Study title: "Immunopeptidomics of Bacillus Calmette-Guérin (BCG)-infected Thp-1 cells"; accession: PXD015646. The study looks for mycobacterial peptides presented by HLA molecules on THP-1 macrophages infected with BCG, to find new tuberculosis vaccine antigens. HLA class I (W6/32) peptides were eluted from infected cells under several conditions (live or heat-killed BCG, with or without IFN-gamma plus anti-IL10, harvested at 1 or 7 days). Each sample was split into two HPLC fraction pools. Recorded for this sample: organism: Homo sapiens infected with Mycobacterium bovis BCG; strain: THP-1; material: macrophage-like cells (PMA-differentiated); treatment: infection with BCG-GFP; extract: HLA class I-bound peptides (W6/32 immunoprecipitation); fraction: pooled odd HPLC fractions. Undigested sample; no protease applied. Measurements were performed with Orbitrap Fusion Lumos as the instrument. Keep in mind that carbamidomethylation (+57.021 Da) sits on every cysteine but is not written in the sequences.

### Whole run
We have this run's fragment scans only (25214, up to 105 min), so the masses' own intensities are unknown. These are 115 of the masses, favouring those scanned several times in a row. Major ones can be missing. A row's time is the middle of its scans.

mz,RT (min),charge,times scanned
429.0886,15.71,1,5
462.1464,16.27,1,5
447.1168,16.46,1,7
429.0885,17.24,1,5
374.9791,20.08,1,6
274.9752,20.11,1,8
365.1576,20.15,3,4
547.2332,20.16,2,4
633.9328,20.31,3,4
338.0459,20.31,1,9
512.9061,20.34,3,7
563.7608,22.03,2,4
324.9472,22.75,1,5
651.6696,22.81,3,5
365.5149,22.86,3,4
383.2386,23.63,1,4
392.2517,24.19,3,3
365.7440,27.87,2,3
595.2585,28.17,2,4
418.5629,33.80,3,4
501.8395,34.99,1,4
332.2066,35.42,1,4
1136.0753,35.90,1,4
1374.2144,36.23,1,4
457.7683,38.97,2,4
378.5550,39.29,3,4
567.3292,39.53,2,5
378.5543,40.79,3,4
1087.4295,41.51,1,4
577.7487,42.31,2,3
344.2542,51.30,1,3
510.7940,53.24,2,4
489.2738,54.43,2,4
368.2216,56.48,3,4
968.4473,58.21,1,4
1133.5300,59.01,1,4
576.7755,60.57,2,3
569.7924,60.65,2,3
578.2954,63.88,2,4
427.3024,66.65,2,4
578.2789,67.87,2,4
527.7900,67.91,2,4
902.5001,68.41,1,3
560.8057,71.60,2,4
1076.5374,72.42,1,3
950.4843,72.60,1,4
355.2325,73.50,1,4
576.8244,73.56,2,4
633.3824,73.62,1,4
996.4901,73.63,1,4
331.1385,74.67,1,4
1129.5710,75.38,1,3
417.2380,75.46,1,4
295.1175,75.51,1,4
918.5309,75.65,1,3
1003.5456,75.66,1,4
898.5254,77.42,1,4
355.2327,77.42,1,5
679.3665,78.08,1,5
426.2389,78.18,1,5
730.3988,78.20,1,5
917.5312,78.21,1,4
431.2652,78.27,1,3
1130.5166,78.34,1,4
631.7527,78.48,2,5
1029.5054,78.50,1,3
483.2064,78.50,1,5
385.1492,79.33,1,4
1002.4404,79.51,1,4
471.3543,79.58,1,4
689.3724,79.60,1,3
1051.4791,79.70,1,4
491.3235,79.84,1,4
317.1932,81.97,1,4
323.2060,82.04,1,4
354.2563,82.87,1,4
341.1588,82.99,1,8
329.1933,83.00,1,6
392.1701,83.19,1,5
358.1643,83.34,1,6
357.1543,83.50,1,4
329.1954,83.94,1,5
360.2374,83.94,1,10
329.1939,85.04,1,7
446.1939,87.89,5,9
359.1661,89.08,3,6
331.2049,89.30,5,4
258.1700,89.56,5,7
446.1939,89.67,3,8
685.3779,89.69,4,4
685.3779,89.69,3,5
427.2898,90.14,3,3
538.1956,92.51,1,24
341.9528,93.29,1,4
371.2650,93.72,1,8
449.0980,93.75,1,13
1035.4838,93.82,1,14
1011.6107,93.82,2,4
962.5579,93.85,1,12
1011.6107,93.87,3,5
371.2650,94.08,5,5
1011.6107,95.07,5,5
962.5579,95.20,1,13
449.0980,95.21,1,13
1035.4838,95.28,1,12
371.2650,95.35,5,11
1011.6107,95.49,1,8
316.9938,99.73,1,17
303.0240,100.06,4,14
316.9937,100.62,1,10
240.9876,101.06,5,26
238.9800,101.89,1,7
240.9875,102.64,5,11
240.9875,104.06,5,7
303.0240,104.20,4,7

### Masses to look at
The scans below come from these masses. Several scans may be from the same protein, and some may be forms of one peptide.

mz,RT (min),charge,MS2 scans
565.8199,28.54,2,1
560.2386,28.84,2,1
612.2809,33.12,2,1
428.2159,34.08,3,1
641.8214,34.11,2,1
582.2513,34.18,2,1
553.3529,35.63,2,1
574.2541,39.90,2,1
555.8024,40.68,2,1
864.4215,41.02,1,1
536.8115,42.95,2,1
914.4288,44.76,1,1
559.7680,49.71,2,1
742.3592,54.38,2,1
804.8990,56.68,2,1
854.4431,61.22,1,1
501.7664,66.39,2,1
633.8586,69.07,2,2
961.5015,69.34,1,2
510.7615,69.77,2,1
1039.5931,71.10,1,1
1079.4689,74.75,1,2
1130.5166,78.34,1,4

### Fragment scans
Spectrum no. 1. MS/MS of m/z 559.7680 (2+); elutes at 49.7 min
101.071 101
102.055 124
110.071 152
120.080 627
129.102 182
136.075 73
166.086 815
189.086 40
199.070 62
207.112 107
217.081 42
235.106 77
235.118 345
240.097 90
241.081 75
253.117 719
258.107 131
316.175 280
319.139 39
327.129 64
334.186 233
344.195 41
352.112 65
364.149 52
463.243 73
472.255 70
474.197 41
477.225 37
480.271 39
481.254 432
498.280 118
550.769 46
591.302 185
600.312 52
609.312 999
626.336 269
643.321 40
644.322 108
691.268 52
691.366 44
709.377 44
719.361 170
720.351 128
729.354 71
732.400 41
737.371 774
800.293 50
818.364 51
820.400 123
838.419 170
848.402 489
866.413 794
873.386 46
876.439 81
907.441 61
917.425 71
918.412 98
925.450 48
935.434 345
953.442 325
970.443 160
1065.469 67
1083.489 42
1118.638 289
Fragment annotation:
| m/z | ion |
|---|---|
| 101.071 | imm(Q) |
| 102.055 | imm(E) |
| 110.071 | imm(H) |
| 120.080 | imm(F) |
| 166.086 | y1 |
| 189.086 | ES-CO internal |
| 199.070 | ES-H2O internal |
| 217.081 | ES internal |
| 235.106 | y2-H2O |
| 235.118 | b2 |
| 240.097 | QE-H2O internal |
| 253.117 | y2 |
| 258.107 | QE internal |
| 316.175 | b3-H2O |
| 334.186 | b3 |
| 344.195 | PVF internal |
| 364.149 | y3-H2O |
| 463.243 | b4-H2O |
| 472.255 | PVFQ internal |
| 477.225 | b8²⁺ |
| 481.254 | b4 |
| 591.302 | b5-H2O |
| 600.312 | PVFQQ internal |
| 609.312 | b5 |
| 709.377 | a6 |
| 719.361 | b6-H2O |
| 720.351 | b6-NH3 |
| 729.354 | PVFQQE internal |
| 737.371 | b6 |
| 838.419 | a7 |
| 848.402 | b7-H2O |
| 866.413 | b7 |
| 925.450 | a8 |
| 935.434 | b8-H2O |
| 953.442 | b8 |
Best hit: HPVFQQESF
ID confidence: secure
Source protein: Methylated-DNA--protein-cysteine methyltransferase (MGMT, P16455, Homo sapiens)

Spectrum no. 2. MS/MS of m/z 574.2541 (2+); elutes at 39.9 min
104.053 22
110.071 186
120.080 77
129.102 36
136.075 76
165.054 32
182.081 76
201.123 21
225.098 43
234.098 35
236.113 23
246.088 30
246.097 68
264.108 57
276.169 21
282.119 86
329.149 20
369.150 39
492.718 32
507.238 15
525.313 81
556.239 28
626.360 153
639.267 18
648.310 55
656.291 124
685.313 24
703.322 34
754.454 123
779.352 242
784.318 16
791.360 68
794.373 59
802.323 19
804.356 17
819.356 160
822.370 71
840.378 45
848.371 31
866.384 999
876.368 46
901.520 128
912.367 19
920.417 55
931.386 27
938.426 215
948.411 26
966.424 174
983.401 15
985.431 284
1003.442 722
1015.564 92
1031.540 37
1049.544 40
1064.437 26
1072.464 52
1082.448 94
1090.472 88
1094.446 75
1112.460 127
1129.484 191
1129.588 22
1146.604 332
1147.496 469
Fragment annotation:
| m/z | ion |
|---|---|
| 104.053 | imm(M) |
| 110.071 | imm(H) |
| 120.080 | imm(F) |
| 136.075 | imm(Y) |
| 182.081 | y1 |
| 225.098 | SH internal |
| 264.108 | b3-H2O |
| 282.119 | b3 |
| 329.149 | y2 |
| 369.150 | b4 |
| 639.267 | b6-NH3 |
| 648.310 | y4 |
| 656.291 | b6 |
| 779.352 | y5 |
| 791.360 | a7 |
| 802.323 | b7-NH3 |
| 819.356 | b7 |
| 848.371 | y6-H2O |
| 866.384 | y6 |
| 938.426 | a8 |
| 948.411 | b8-H2O |
| 966.424 | b8 |
| 985.431 | y7-H2O |
| 1003.442 | y7 |
| 1072.464 | y8-H2O |
| 1090.472 | y8 |
| 1147.496 | prec |
Best hit: GSHSMRYFY
ID confidence: secure
Source protein: HLA class I histocompatibility antigen, B alpha chain (HLA-B, P01889, Homo sapiens)

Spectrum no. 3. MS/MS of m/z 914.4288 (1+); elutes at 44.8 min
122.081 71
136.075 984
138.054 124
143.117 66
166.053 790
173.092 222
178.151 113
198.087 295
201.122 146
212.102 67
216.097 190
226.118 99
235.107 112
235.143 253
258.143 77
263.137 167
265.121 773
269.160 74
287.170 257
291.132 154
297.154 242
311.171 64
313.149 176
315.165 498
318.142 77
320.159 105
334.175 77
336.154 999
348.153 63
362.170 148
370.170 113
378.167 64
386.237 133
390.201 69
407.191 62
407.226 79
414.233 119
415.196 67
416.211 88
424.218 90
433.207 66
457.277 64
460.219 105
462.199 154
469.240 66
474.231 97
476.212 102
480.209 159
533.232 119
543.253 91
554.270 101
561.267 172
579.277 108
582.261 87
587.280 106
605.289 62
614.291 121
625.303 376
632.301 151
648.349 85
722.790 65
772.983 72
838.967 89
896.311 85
Fragment annotation:
| m/z | ion |
|---|---|
| 136.075 | imm(Y) |
| 166.053 | y1 |
| 173.092 | b2 |
| 198.087 | GSA-H2O internal |
| 201.122 | y2-CH4SO |
| 216.097 | GSA internal |
| 235.107 | AY internal |
| 235.143 | YV-CO internal |
| 258.143 | SAV internal |
| 263.137 | YV internal |
| 265.121 | y2 |
| 315.165 | VGSA internal |
| 320.159 | YVG internal |
| 334.175 | AYV internal |
| 336.154 | b3 |
| 407.191 | YVGS internal |
| 416.211 | y5-CH4SO |
| 462.199 | y5-H2O |
| 474.231 | b5-H2O |
| 480.209 | y5 |
| 561.267 | b6-H2O |
| 579.277 | b6 |
| 632.301 | b7-H2O |
Best hit: TAYVGSAVM(+15.99)
ID confidence: secure
Source protein: Pleckstrin homology domain-containing family B member 2 (PLEKHB2, Q96CS7, Homo sapiens)

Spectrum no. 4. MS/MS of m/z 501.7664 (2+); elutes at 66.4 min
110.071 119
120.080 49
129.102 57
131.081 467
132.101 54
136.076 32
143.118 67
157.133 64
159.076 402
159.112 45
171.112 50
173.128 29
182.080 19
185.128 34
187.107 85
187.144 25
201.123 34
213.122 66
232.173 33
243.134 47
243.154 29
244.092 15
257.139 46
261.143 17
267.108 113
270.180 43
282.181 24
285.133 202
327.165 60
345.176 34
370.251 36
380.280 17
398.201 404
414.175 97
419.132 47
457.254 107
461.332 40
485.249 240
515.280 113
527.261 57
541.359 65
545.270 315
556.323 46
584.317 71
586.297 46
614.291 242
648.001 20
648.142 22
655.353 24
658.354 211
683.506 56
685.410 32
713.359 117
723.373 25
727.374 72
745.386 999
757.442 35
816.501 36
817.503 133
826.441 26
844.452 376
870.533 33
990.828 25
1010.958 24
Fragment annotation:
| m/z | ion |
|---|---|
| 110.071 | imm(H) |
| 120.080 | imm(F) |
| 131.081 | a2 |
| 132.101 | y1 |
| 143.118 | AV-CO internal |
| 159.076 | b2 |
| 159.112 | VS-CO internal |
| 171.112 | AV internal |
| 173.128 | SI-CO internal |
| 187.107 | VS internal |
| 201.123 | SI internal |
| 243.134 | y2-H2O |
| 257.139 | FH-CO internal |
| 261.143 | y2 |
| 267.108 | HE internal |
| 285.133 | FH internal |
| 327.165 | b4-H2O |
| 345.176 | b4 |
| 398.201 | y3 |
| 414.175 | FHE internal |
| 485.249 | SIFH internal |
| 527.261 | y4-H2O |
| 545.270 | y4 |
| 658.354 | y5 |
| 727.374 | y6-H2O |
| 745.386 | y6 |
| 826.441 | y7-H2O |
| 844.452 | y7 |
Best hit: SAVSIFHEL
ID confidence: secure
Source protein: Ankyrin repeat domain-containing protein 20B (ANKRD20A8P, Q5CZ79, Homo sapiens) (or a close relative)

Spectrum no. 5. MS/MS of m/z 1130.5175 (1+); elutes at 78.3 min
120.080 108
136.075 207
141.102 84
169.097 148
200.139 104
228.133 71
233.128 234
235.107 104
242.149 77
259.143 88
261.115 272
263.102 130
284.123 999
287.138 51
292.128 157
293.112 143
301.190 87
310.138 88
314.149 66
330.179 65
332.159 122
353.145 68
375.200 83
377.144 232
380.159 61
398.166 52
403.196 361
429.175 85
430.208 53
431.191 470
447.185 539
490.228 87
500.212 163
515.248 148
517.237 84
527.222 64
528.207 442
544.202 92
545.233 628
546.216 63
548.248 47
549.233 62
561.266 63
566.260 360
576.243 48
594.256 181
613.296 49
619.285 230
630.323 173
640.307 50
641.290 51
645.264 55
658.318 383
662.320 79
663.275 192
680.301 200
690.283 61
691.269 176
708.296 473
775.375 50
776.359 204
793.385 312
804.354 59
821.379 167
Fragment annotation:
| m/z | ion |
|---|---|
| 120.080 | imm(F) |
| 136.075 | imm(Y) |
| 233.128 | a2 |
| 284.123 | PAD internal |
| 292.128 | y2-H2O |
| 310.138 | y2 |
| 332.159 | b3 |
| 375.200 | FNI internal |
| 377.144 | DFN internal |
| 429.175 | b4-H2O |
| 431.191 | PADF internal |
| 447.185 | b4 |
| 490.228 | DFNI internal |
| 545.233 | PADFN internal |
| 566.260 | a5 |
| 576.243 | b5-H2O |
| 594.256 | b5 |
| 658.318 | PADFNI internal |
| 680.301 | a6 |
| 690.283 | b6-H2O |
| 691.269 | b6-NH3 |
| 708.296 | b6 |
| 793.385 | a7 |
| 804.354 | b7-NH3 |
| 821.379 | b7 |
Best hit: YPADFNIQY
ID confidence: secure
Source protein: Integrator complex subunit 10 (INTS10, Q9NVR2, Homo sapiens)

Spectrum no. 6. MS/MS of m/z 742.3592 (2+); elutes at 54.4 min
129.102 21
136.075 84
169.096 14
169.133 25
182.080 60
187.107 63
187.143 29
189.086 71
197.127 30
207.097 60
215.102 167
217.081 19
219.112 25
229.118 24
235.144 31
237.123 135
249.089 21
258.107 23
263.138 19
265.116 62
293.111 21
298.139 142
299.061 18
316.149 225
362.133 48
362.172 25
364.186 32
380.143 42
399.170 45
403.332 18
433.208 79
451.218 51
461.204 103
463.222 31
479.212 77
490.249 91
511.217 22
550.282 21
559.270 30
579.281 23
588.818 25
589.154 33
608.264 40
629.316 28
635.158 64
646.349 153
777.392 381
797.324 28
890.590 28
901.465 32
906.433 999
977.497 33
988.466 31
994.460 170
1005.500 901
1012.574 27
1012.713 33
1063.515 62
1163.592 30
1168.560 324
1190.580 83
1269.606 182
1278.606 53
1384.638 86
Fragment annotation:
| m/z | ion |
|---|---|
| 136.075 | imm(Y) |
| 169.133 | PV-CO internal |
| 187.107 | a2 |
| 189.086 | y2-H2O |
| 197.127 | PV internal |
| 207.097 | y2 |
| 215.102 | b2 |
| 217.081 | DT internal |
| 229.118 | VE internal |
| 235.144 | YV-CO internal |
| 237.123 | TY-CO internal |
| 263.138 | YV internal |
| 265.116 | TY internal |
| 298.139 | b3-H2O |
| 316.149 | b3 |
| 362.133 | DTY-H2O internal |
| 364.186 | TYV internal |
| 380.143 | DTY internal |
| 451.218 | a4 |
| 461.204 | b4-H2O |
| 479.212 | b4 |
| 490.249 | y5 |
| 646.349 | y6 |
| 777.392 | y7 |
| 906.433 | y8 |
| 988.466 | y9-NH3 |
| 994.460 | b8 |
| 1005.500 | y9 |
| 1168.560 | y10 |
| 1190.580 | b10 |
| 1269.606 | y11 |
| 1384.638 | y12 |
Best hit: VDTYVEMRPVSTS
ID confidence: secure
Source protein: Macrophage colony-stimulating factor 1 receptor (CSF1R, P07333, Homo sapiens)

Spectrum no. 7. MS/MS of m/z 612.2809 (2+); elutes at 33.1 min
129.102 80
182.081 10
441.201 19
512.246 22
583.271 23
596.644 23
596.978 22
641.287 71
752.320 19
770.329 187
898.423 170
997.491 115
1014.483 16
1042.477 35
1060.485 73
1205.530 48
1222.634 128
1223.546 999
Fragment annotation:
| m/z | ion |
|---|---|
| 182.081 | y1 |
| 441.201 | y7-NH3²⁺ |
| 512.246 | y4 |
| 583.271 | b5 |
| 641.287 | y5 |
| 752.320 | y6-H2O |
| 770.329 | y6 |
| 898.423 | y7 |
| 997.491 | y8 |
| 1014.483 | a9 |
| 1042.477 | b9 |
| 1223.546 | prec |
Best hit: (-17.03)-QDVKEERSSY
ID confidence: secure
Source protein: Coiled-coil domain-containing protein 149 (CCDC149, Q6ZUS6, Homo sapiens)

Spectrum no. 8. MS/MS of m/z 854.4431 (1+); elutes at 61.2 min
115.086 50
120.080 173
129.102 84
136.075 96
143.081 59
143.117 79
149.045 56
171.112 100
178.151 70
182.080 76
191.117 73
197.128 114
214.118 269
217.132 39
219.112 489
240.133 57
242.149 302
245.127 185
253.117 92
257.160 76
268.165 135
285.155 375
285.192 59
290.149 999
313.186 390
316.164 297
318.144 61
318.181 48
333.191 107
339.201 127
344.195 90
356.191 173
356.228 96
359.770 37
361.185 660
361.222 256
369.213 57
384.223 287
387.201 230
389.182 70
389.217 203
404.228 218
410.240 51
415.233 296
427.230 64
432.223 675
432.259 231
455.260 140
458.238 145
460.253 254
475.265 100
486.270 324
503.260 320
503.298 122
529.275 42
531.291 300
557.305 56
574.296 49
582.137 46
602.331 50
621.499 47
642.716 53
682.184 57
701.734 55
Fragment annotation:
| m/z | ion |
|---|---|
| 120.080 | imm(F) |
| 136.075 | imm(Y) |
| 182.080 | y1 |
| 191.117 | a2 |
| 214.118 | AAA internal |
| 219.112 | b2 |
| 242.149 | AAV internal |
| 253.117 | y2 |
| 285.155 | AAAA internal |
| 290.149 | b3 |
| 313.186 | AAVA internal |
| 361.222 | a4 |
| 389.217 | b4 |
| 432.259 | a5 |
| 460.253 | b5 |
| 503.298 | a6 |
| 531.291 | b6 |
| 602.331 | b7 |
Best hit: FAAVAAAAY
ID confidence: probable
Source protein: mRNA decay activator protein ZFP36L2 (ZFP36L2, P47974, Homo sapiens)

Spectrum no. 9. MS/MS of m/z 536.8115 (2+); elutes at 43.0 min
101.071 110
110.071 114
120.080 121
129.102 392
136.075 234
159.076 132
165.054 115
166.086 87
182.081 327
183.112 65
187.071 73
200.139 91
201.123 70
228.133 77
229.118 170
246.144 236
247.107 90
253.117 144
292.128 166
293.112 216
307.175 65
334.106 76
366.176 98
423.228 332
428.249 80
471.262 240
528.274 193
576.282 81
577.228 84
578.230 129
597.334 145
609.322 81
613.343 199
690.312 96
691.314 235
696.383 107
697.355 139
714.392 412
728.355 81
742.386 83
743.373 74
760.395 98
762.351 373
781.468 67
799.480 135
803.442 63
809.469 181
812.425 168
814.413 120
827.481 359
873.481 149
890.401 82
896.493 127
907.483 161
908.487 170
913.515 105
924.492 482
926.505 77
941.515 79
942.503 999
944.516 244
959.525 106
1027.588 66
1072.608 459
Fragment annotation:
| m/z | ion |
|---|---|
| 110.071 | imm(H) |
| 136.075 | imm(Y) |
| 183.112 | b2-NH3 |
| 200.139 | b2 |
| 228.133 | y2-H2O |
| 229.118 | y2-NH3 |
| 246.144 | y2 |
| 307.175 | b5²⁺ |
| 471.262 | b8²⁺ |
| 597.334 | y5 |
| 613.343 | b5 |
| 696.383 | b6-H2O |
| 714.392 | b6 |
| 742.386 | y6-H2O |
| 743.373 | y6-NH3 |
| 760.395 | y6 |
| 799.480 | a7 |
| 809.469 | b7-H2O |
| 827.481 | b7 |
| 873.481 | y7 |
| 924.492 | b8-NH3 |
| 926.505 | y8-H2O |
| 941.515 | b8 |
| 944.516 | y8 |
| 1072.608 | prec |
Best hit: KAIYHTLNL
ID confidence: secure
Source protein: V-type proton ATPase 116 kDa subunit a 1 (ATP6V0A1, Q93050, Homo sapiens)

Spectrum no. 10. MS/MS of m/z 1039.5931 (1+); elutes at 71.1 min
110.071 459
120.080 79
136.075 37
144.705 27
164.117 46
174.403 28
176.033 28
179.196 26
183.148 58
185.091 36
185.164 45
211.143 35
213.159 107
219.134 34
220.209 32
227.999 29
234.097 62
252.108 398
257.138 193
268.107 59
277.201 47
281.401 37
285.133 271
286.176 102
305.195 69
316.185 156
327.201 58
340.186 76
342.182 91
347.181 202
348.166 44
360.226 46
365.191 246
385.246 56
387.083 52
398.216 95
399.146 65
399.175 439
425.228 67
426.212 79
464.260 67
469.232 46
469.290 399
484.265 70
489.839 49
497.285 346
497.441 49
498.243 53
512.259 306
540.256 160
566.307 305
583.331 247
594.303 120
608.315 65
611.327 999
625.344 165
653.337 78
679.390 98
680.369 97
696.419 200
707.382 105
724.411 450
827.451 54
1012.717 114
Fragment annotation:
| m/z | ion |
|---|---|
| 110.071 | imm(H) |
| 120.080 | imm(F) |
| 185.164 | a2 |
| 213.159 | b2 |
| 219.134 | y2 |
| 316.185 | y3 |
| 360.226 | b3 |
| 365.191 | HNL internal |
| 398.216 | LFH internal |
| 399.175 | FHN internal |
| 469.290 | a4 |
| 497.285 | b4 |
| 512.259 | LFHN internal |
| 583.331 | a5 |
| 594.303 | b5-NH3 |
| 611.327 | b5 |
| 680.369 | y6 |
| 696.419 | a6 |
| 707.382 | b6-NH3 |
| 724.411 | b6 |
Best hit: VLFHNLPSL
ID confidence: secure
Source protein: Leukocyte surface antigen CD53 (CD53, P19397, Homo sapiens)

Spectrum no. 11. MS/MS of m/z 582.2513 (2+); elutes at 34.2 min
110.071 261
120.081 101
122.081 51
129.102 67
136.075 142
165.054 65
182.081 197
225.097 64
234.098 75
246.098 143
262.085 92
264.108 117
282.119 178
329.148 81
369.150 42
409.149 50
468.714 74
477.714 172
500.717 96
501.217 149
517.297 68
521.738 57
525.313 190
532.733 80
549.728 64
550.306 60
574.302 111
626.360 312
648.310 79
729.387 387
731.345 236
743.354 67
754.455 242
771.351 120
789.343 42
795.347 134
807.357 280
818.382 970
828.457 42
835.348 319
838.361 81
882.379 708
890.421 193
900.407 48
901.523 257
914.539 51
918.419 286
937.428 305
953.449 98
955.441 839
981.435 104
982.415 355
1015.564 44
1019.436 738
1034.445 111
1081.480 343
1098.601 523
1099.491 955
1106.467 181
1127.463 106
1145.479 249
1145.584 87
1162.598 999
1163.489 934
Against scan 2, the neutral mass is about 15.99 Da heavier. The peaks in common include scan 2's b3, b4, y1, y2 and y4. Shifted by that mass: that scan's b7 to 835.348, b8 to 982.415, y5 to 795.347, y6 to 882.379, y7 to 1019.436.
Fragment annotation:
| m/z | ion |
|---|---|
| 110.071 | imm(H) |
| 120.081 | imm(F) |
| 136.075 | imm(Y) |
| 182.081 | y1 |
| 264.108 | b3-H2O |
| 282.119 | b3 |
| 329.148 | y2 |
| 369.150 | b4 |
| 501.217 | y7-H2O²⁺ |
| 648.310 | y4 |
| 731.345 | y5-CH4SO |
| 771.351 | b7-CH4SO |
| 795.347 | y5 |
| 807.357 | a7 |
| 818.382 | y6-CH4SO |
| 835.348 | b7 |
| 882.379 | y6 |
| 918.419 | b8-CH4SO |
| 955.441 | y7-CH4SO |
| 982.415 | b8 |
| 1019.436 | y7 |
| 1106.467 | y8 |
| 1163.489 | prec |
Best hit: GSHSM(+15.99)RYFY
ID confidence: secure
Source protein: HLA class I histocompatibility antigen, B alpha chain (HLA-B, P01889, Homo sapiens)
Apparently also in the isolation window: M(+15.99)NFKTPRGPV (2+, m/z 581.81): b2 262.085, b3 409.149, y5 525.313, y6 626.360, y7 754.455, y8 901.523, y9 1015.564

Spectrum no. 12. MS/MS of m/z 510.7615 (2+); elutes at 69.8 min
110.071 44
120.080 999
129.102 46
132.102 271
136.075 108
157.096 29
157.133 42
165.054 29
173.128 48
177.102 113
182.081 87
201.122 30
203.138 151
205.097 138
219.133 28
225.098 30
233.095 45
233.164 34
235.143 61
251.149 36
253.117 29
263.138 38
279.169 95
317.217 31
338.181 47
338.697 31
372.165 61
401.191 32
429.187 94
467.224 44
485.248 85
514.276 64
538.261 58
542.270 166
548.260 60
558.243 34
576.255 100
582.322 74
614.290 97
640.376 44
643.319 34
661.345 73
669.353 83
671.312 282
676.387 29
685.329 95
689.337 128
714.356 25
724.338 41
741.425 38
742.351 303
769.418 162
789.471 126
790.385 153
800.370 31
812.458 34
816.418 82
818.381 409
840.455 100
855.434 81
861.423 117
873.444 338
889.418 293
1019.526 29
Fragment annotation:
| m/z | ion |
|---|---|
| 110.071 | imm(H) |
| 120.080 | imm(F) |
| 132.102 | y1 |
| 177.102 | a2 |
| 203.138 | y2 |
| 205.097 | b2 |
| 225.098 | SH internal |
| 251.149 | HL internal |
| 338.181 | SHL internal |
| 372.165 | FSH internal |
| 429.187 | GFSH internal |
| 467.224 | SHLE internal |
| 485.248 | FSHL internal |
| 548.260 | a5 |
| 558.243 | b5-H2O |
| 576.255 | b5 |
| 582.322 | y5 |
| 661.345 | a6 |
| 669.353 | y6 |
| 689.337 | b6 |
| 790.385 | a7 |
| 800.370 | b7-H2O |
| 816.418 | y7 |
| 818.381 | b7 |
| 855.434 | y8-H2O |
| 861.423 | a8 |
| 873.444 | y8 |
| 889.418 | b8 |
Best hit: FGFSHLEAL
ID confidence: secure
Source protein: Ubiquitin thioesterase OTUB1 (OTUB1, Q96FW1, Homo sapiens)

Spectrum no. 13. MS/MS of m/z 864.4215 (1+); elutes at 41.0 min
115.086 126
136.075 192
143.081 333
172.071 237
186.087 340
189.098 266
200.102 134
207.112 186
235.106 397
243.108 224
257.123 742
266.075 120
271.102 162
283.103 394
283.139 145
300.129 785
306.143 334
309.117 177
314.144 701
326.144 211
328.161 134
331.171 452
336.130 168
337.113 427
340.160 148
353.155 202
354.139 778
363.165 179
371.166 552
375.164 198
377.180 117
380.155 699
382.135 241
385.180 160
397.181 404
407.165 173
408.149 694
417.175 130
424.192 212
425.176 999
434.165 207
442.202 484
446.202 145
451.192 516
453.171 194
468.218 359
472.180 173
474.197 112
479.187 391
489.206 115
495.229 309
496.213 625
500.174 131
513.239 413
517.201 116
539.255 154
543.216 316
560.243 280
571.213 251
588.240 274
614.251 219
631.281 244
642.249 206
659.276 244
Fragment annotation:
| m/z | ion |
|---|---|
| 115.086 | a2 |
| 136.075 | imm(Y) |
| 143.081 | b2 |
| 243.108 | ANG internal |
| 257.123 | b3 |
| 300.129 | NGQ internal |
| 306.143 | AYA internal |
| 314.144 | b4 |
| 363.165 | QAY internal |
| 371.166 | ANGQ internal |
| 424.192 | b5-H2O |
| 425.176 | b5-NH3 |
| 442.202 | b5 |
| 495.229 | b6-H2O |
| 496.213 | b6-NH3 |
| 513.239 | b6 |
| 659.276 | b7-NH3 |
Best hit: AANGQAYAV
ID confidence: probable
Source protein: Pleckstrin homology domain-containing family B member 2 (PLEKHB2, Q96CS7, Homo sapiens)

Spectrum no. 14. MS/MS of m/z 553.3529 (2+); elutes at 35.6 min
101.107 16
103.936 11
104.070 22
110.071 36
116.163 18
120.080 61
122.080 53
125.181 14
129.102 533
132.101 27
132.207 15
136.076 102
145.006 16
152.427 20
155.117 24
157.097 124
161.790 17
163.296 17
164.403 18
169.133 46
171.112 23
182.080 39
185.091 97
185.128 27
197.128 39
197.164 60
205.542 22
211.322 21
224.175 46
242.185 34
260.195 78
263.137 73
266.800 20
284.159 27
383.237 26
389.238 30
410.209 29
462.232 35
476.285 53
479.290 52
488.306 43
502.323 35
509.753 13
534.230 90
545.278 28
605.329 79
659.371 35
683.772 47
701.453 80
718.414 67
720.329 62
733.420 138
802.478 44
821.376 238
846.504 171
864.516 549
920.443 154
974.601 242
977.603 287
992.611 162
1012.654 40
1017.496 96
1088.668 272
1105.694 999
Fragment annotation:
| m/z | ion |
|---|---|
| 101.107 | a1 |
| 132.101 | y1 |
| 136.076 | imm(Y) |
| 224.175 | b2-H2O |
| 242.185 | b2 |
| 260.195 | y2 |
| 389.238 | y3 |
| 476.285 | b4 |
| 479.290 | b8-NH3²⁺ |
| 502.323 | y4 |
| 701.453 | y6 |
| 846.504 | b7 |
| 864.516 | y7 |
| 974.601 | b8 |
| 977.603 | y8 |
| 1105.694 | prec |
Best hit: KLYAKLEKL
ID confidence: secure
Source protein: Centrosomal protein CEP57L1 (CEP57L1, Q8IYX8, Homo sapiens)

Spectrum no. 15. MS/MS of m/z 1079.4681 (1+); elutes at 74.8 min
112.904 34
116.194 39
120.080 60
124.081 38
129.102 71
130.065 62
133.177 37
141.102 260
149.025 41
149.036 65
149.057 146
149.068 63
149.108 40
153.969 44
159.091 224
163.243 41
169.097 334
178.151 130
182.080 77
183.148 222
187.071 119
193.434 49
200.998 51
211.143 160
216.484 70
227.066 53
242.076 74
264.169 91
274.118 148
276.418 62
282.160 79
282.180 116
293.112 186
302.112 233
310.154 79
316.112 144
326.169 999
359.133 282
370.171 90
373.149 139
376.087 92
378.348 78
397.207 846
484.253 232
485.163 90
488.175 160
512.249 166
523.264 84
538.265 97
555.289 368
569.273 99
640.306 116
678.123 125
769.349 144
Fragment annotation:
| m/z | ion |
|---|---|
| 141.102 | a2 |
| 159.091 | imm(W) |
| 169.097 | b2 |
| 182.080 | y1 |
| 282.180 | b3 |
| 293.112 | y2-H2O |
| 316.112 | GEE internal |
| 326.169 | PID internal |
| 359.133 | DWG internal |
| 373.149 | WGE internal |
| 397.207 | b4 |
| 488.175 | DWGE internal |
| 512.249 | PIDW internal |
| 569.273 | PIDWG internal |
| 640.306 | b6 |
| 769.349 | b7 |
Best hit: APIDWGEEY
ID confidence: secure
Source protein: Protein Niban 2 (NIBAN2, Q96TA1, Homo sapiens)

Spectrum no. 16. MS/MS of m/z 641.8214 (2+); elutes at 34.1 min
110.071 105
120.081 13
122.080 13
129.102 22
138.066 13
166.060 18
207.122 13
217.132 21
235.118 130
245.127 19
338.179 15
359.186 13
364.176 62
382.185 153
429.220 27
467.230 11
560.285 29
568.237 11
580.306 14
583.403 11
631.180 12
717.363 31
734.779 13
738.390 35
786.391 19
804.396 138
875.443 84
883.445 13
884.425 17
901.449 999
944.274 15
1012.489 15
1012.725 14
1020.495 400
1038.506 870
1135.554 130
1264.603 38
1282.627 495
Fragment annotation:
| m/z | ion |
|---|---|
| 110.071 | imm(H) |
| 120.081 | imm(F) |
| 207.122 | PH-CO internal |
| 217.132 | a2 |
| 235.118 | PH internal |
| 245.127 | b2 |
| 338.179 | y2 |
| 359.186 | y5²⁺ |
| 364.176 | b3-H2O |
| 382.185 | b3 |
| 580.306 | y4 |
| 717.363 | y5 |
| 786.391 | y6-H2O |
| 804.396 | y6 |
| 883.445 | y7-H2O |
| 884.425 | y7-NH3 |
| 901.449 | y7 |
| 1020.495 | y8-H2O |
| 1038.506 | y8 |
| 1135.554 | y9 |
| 1282.627 | prec |
Best hit: FPHPSHIERY
ID confidence: secure
Source protein: Torsin-2A (TOR2A, Q5JU69, Homo sapiens)

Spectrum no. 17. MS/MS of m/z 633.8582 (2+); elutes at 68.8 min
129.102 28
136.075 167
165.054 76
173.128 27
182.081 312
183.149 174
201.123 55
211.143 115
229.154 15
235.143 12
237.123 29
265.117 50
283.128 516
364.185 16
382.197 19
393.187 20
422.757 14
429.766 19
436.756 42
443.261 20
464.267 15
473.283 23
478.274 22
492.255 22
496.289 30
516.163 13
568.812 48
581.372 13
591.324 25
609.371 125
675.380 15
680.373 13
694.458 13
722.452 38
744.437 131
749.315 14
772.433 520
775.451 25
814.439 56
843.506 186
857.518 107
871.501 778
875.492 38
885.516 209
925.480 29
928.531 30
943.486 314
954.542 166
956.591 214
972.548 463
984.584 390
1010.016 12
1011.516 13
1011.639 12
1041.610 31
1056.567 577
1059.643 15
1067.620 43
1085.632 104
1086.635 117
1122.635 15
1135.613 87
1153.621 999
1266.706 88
Fragment annotation:
| m/z | ion |
|---|---|
| 136.075 | imm(Y) |
| 173.128 | VT-CO internal |
| 182.081 | y1 |
| 183.149 | a2 |
| 201.123 | VT internal |
| 211.143 | b2 |
| 265.117 | y2-H2O |
| 283.128 | y2 |
| 364.185 | y3-H2O |
| 382.197 | y3 |
| 443.261 | b7²⁺ |
| 496.289 | PIER internal |
| 581.372 | a5 |
| 609.371 | b5 |
| 694.458 | a6 |
| 722.452 | b6 |
| 772.433 | PIERLY internal |
| 814.439 | y6 |
| 857.518 | a7 |
| 885.516 | b7 |
| 925.480 | y7-H2O |
| 943.486 | y7 |
| 956.591 | a8 |
| 984.584 | b8 |
| 1056.567 | y8 |
| 1067.620 | b9-H2O |
| 1085.632 | b9 |
| 1086.635 | b9 13C |
| 1135.613 | y9-H2O |
| 1153.621 | y9 |
| 1266.706 | prec |
Best hit: IPIERLYVTY
ID confidence: secure
Source protein: Alanine--tRNA ligase, cytoplasmic (AARS1, P49588, Homo sapiens)

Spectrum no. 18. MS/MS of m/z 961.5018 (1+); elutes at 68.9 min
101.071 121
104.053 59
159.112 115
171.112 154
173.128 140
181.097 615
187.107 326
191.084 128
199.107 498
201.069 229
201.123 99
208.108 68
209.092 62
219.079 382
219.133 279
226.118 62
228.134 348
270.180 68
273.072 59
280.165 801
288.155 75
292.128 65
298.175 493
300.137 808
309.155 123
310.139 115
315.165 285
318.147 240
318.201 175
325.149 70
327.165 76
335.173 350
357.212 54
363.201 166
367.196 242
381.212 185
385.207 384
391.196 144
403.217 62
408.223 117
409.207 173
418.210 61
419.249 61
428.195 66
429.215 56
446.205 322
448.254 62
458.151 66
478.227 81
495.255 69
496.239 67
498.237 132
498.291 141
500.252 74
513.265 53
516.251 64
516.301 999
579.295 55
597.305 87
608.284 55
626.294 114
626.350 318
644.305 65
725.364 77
Fragment annotation:
| m/z | ion |
|---|---|
| 101.071 | imm(Q) |
| 104.053 | imm(M) |
| 191.084 | a2 |
| 201.123 | y2-H2O |
| 219.079 | b2 |
| 219.133 | y2 |
| 280.165 | PTV-H2O internal |
| 288.155 | TVS internal |
| 298.175 | PTV internal |
| 309.155 | QPT-H2O internal |
| 315.165 | SVQ internal |
| 318.147 | b3 |
| 318.201 | y3 |
| 327.165 | QPT internal |
| 385.207 | PTVS internal |
| 418.210 | a4 |
| 419.249 | y4 |
| 428.195 | b4-H2O |
| 446.205 | b4 |
| 498.291 | y5-H2O |
| 516.301 | y5 |
| 626.294 | b6-H2O |
| 626.350 | y6-H2O |
| 644.305 | b6 |
| 725.364 | b7-H2O |
Best hit: MSVQPTVSL
ID confidence: secure
Source protein: Nucleophosmin (NPM1, P06748, Homo sapiens)

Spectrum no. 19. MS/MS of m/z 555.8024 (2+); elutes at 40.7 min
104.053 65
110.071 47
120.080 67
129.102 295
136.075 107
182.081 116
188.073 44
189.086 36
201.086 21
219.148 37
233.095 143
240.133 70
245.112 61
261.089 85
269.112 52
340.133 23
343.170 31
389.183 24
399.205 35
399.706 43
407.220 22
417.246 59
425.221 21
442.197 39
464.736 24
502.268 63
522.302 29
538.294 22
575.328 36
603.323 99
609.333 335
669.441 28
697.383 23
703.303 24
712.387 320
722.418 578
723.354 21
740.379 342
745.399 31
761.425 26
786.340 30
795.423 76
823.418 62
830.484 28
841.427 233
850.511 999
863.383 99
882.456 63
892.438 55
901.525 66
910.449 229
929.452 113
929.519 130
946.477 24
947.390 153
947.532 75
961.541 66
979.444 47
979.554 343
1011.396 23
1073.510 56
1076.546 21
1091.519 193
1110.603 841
Fragment annotation:
| m/z | ion |
|---|---|
| 104.053 | imm(M) |
| 136.075 | imm(Y) |
| 182.081 | y1 |
| 233.095 | a2 |
| 261.089 | b2 |
| 389.183 | b3 |
| 417.246 | y7-NH3²⁺ |
| 502.268 | b4 |
| 522.302 | y4 |
| 609.333 | y5 |
| 722.418 | y6 |
| 745.399 | b6 |
| 850.511 | y7 |
| 901.525 | a8 |
| 929.519 | b8 |
| 961.541 | y8-H2O |
| 979.554 | y8 |
Best hit: MEKLSRLAY
ID confidence: secure
Source protein: Protein Niban 2 (NIBAN2, Q96TA1, Homo sapiens)

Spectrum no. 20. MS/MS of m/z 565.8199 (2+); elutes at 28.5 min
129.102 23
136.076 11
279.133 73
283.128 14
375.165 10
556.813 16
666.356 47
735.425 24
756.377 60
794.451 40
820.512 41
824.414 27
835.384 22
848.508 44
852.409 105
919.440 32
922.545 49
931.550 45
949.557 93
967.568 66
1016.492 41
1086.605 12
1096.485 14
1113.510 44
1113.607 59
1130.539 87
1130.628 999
Fragment annotation:
| m/z | ion |
|---|---|
| 136.076 | imm(Y) |
| 283.128 | y2 |
| 556.813 | prec-H2O²⁺ |
| 666.356 | y5 |
| 735.425 | b6 |
| 794.451 | y6 |
| 820.512 | a7 |
| 848.508 | b7 |
| 922.545 | y7 |
| 931.550 | b8-H2O |
| 949.557 | b8 |
| 1130.628 | prec |
Best hit: (-17.03)-QPKKNRITY
ID confidence: secure
Source protein: Rab proteins geranylgeranyltransferase component A 1 (CHM, P24386, Homo sapiens)
Apparently also in the isolation window: NPYPRSHPY (2+, m/z 565.77): y2 279.133, b3 375.165, y6 756.377, b7 852.409, y7 919.440, y8 1016.492

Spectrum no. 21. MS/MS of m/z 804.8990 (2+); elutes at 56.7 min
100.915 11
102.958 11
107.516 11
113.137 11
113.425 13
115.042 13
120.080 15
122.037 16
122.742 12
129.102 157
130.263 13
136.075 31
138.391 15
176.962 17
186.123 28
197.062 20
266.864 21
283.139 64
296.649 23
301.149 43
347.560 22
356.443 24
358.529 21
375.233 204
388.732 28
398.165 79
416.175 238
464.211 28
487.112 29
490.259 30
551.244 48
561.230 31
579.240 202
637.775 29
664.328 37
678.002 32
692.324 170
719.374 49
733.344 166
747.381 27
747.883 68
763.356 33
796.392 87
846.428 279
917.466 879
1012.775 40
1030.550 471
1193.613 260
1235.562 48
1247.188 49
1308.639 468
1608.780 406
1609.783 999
Fragment annotation:
| m/z | ion |
|---|---|
| 136.075 | imm(Y) |
| 186.123 | GK internal |
| 283.139 | b3-H2O |
| 301.149 | b3 |
| 375.233 | y3 |
| 398.165 | b4-H2O |
| 416.175 | b4 |
| 464.211 | GKDY internal |
| 490.259 | y4 |
| 551.244 | a5 |
| 561.230 | b5-H2O |
| 579.240 | b5 |
| 664.328 | a6 |
| 692.324 | b6 |
| 733.344 | y6 |
| 747.381 | y13²⁺ |
| 763.356 | b7 |
| 846.428 | y7 |
| 917.466 | y8 |
| 1030.550 | y9 |
| 1193.613 | y10 |
| 1308.639 | y11 |
| 1608.780 | prec |
Best hit: DGKDYIALNEDLRS
ID confidence: favoured
Other candidates: DGKDYLALNEDLRS [outside chance]
Source protein: HLA class I histocompatibility antigen, B alpha chain (HLA-B, P01889, Homo sapiens) (or a close relative)

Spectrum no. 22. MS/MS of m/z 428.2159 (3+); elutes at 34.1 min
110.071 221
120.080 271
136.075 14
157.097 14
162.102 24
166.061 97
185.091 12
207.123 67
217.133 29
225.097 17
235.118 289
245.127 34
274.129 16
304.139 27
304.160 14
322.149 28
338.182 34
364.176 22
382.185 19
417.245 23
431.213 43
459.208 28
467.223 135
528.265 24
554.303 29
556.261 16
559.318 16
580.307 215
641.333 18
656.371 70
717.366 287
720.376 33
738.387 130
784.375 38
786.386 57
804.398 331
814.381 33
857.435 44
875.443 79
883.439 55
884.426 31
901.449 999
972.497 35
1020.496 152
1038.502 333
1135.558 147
Same neutral mass as scan 16, in a different charge state and at about the same time. The peaks in common include that scan's b3, y2, y4, y5, y6, y7, y8 and y9.
Fragment annotation:
| m/z | ion |
|---|---|
| 110.071 | imm(H) |
| 120.080 | imm(F) |
| 136.075 | imm(Y) |
| 157.097 | PS-CO internal |
| 185.091 | PS internal |
| 207.123 | PH-CO internal |
| 217.133 | a2 |
| 225.097 | SH internal |
| 235.118 | PH internal |
| 245.127 | b2 |
| 304.139 | HPS-H2O internal |
| 322.149 | HPS internal |
| 338.182 | y2 |
| 364.176 | b3-H2O |
| 382.185 | b3 |
| 459.208 | HPSH internal |
| 467.223 | y3 |
| 556.261 | PHPSH internal |
| 580.307 | y4 |
| 717.366 | y5 |
| 720.376 | PSHIER internal |
| 786.386 | y6-H2O |
| 804.398 | y6 |
| 883.439 | y7-H2O |
| 884.426 | y7-NH3 |
| 901.449 | y7 |
| 1020.496 | y8-H2O |
| 1038.502 | y8 |
| 1135.558 | y9 |
Best hit: FPHPSHIERY
ID confidence: secure
Source protein: Torsin-2A (TOR2A, Q5JU69, Homo sapiens)

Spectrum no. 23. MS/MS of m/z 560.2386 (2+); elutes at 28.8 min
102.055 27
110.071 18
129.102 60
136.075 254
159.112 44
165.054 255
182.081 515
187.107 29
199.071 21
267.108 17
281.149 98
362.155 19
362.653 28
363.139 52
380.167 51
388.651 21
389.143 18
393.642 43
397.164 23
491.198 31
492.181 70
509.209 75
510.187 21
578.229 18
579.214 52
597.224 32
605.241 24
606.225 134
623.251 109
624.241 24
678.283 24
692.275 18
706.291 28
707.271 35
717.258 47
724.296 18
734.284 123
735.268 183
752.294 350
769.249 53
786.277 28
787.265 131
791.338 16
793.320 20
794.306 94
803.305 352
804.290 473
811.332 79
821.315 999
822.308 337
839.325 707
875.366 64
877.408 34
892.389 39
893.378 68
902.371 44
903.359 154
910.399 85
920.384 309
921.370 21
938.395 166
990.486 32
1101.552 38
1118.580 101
Fragment annotation:
| m/z | ion |
|---|---|
| 102.055 | imm(E) |
| 110.071 | imm(H) |
| 136.075 | imm(Y) |
| 159.112 | SV-CO internal |
| 182.081 | y1 |
| 187.107 | SV internal |
| 267.108 | HE internal |
| 281.149 | y2 |
| 362.155 | b3-H2O |
| 363.139 | b3-NH3 |
| 380.167 | b3 |
| 491.198 | b4-H2O |
| 492.181 | b4-NH3 |
| 509.209 | b4 |
| 605.241 | b5-H2O |
| 606.225 | b5-NH3 |
| 623.251 | b5 |
| 724.296 | a6 |
| 734.284 | b6-H2O |
| 735.268 | b6-NH3 |
| 752.294 | b6 |
| 811.332 | a7 |
| 821.315 | b7-H2O |
| 839.325 | b7 |
| 910.399 | a8 |
| 920.384 | b8-H2O |
| 921.370 | b8-NH3 |
| 938.395 | b8 |
Best hit: QNHENESVY
ID confidence: secure
Source protein: Importin subunit alpha-1 (KPNA2, P52292, Homo sapiens)

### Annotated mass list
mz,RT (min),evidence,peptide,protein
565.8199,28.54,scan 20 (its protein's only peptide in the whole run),(-17.03)-QPKKNRITY,CHM (rests on one peptide)
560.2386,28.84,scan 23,QNHENESVY,KPNA2
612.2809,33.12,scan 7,(-17.03)-QDVKEERSSY,CCDC149
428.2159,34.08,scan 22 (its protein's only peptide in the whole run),FPHPSHIERY,TOR2A (rests on one peptide)
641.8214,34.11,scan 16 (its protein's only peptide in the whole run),FPHPSHIERY,TOR2A (rests on one peptide)
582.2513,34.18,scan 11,GSHSM(+15.99)RYFY,HLA-B
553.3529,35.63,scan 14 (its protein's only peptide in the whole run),KLYAKLEKL,CEP57L1 (rests on one peptide)
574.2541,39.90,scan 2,GSHSMRYFY,HLA-B
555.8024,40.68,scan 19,MEKLSRLAY,NIBAN2
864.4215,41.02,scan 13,AANGQAYAV,PLEKHB2
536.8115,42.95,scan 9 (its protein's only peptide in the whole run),KAIYHTLNL,ATP6V0A1 (rests on one peptide)
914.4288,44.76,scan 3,TAYVGSAVM(+15.99),PLEKHB2
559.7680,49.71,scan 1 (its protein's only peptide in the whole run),HPVFQQESF,MGMT (rests on one peptide)
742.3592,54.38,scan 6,VDTYVEMRPVSTS,CSF1R
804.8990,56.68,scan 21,DGKDYIALNEDLRS (I or L uncertain),HLA-B (or a close relative)
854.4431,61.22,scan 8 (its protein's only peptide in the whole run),FAAVAAAAY,ZFP36L2 (rests on one peptide)
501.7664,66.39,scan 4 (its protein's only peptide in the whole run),SAVSIFHEL,ANKRD20A8P (or a close relative) (rests on one peptide)
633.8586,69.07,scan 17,IPIERLYVTY,AARS1
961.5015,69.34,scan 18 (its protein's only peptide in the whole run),MSVQPTVSL,NPM1 (rests on one peptide)
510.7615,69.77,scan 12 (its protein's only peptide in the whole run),FGFSHLEAL,OTUB1 (rests on one peptide)
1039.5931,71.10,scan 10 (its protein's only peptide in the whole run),VLFHNLPSL,CD53 (rests on one peptide)
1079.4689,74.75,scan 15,APIDWGEEY,NIBAN2
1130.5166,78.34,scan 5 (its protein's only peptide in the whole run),YPADFNIQY,INTS10 (rests on one peptide)

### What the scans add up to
- Scans 2, 11 and 21: 2 peptides of HLA class I histocompatibility antigen, B alpha chain (HLA-B, P01889, Homo sapiens). These scans cover residues 25-33 and 143-156 of its 362 residues. 1 of the peptides could also come from a close relative.
- Scans 3 and 13: 2 peptides of Pleckstrin homology domain-containing family B member 2 (PLEKHB2, Q96CS7, Homo sapiens). These scans cover residues 111-119 and 162-170 of its 222 residues.
- Scans 15 and 19: 2 peptides of Protein Niban 2 (NIBAN2, Q96TA1, Homo sapiens). These scans cover residues 389-397 and 585-593 of its 746 residues.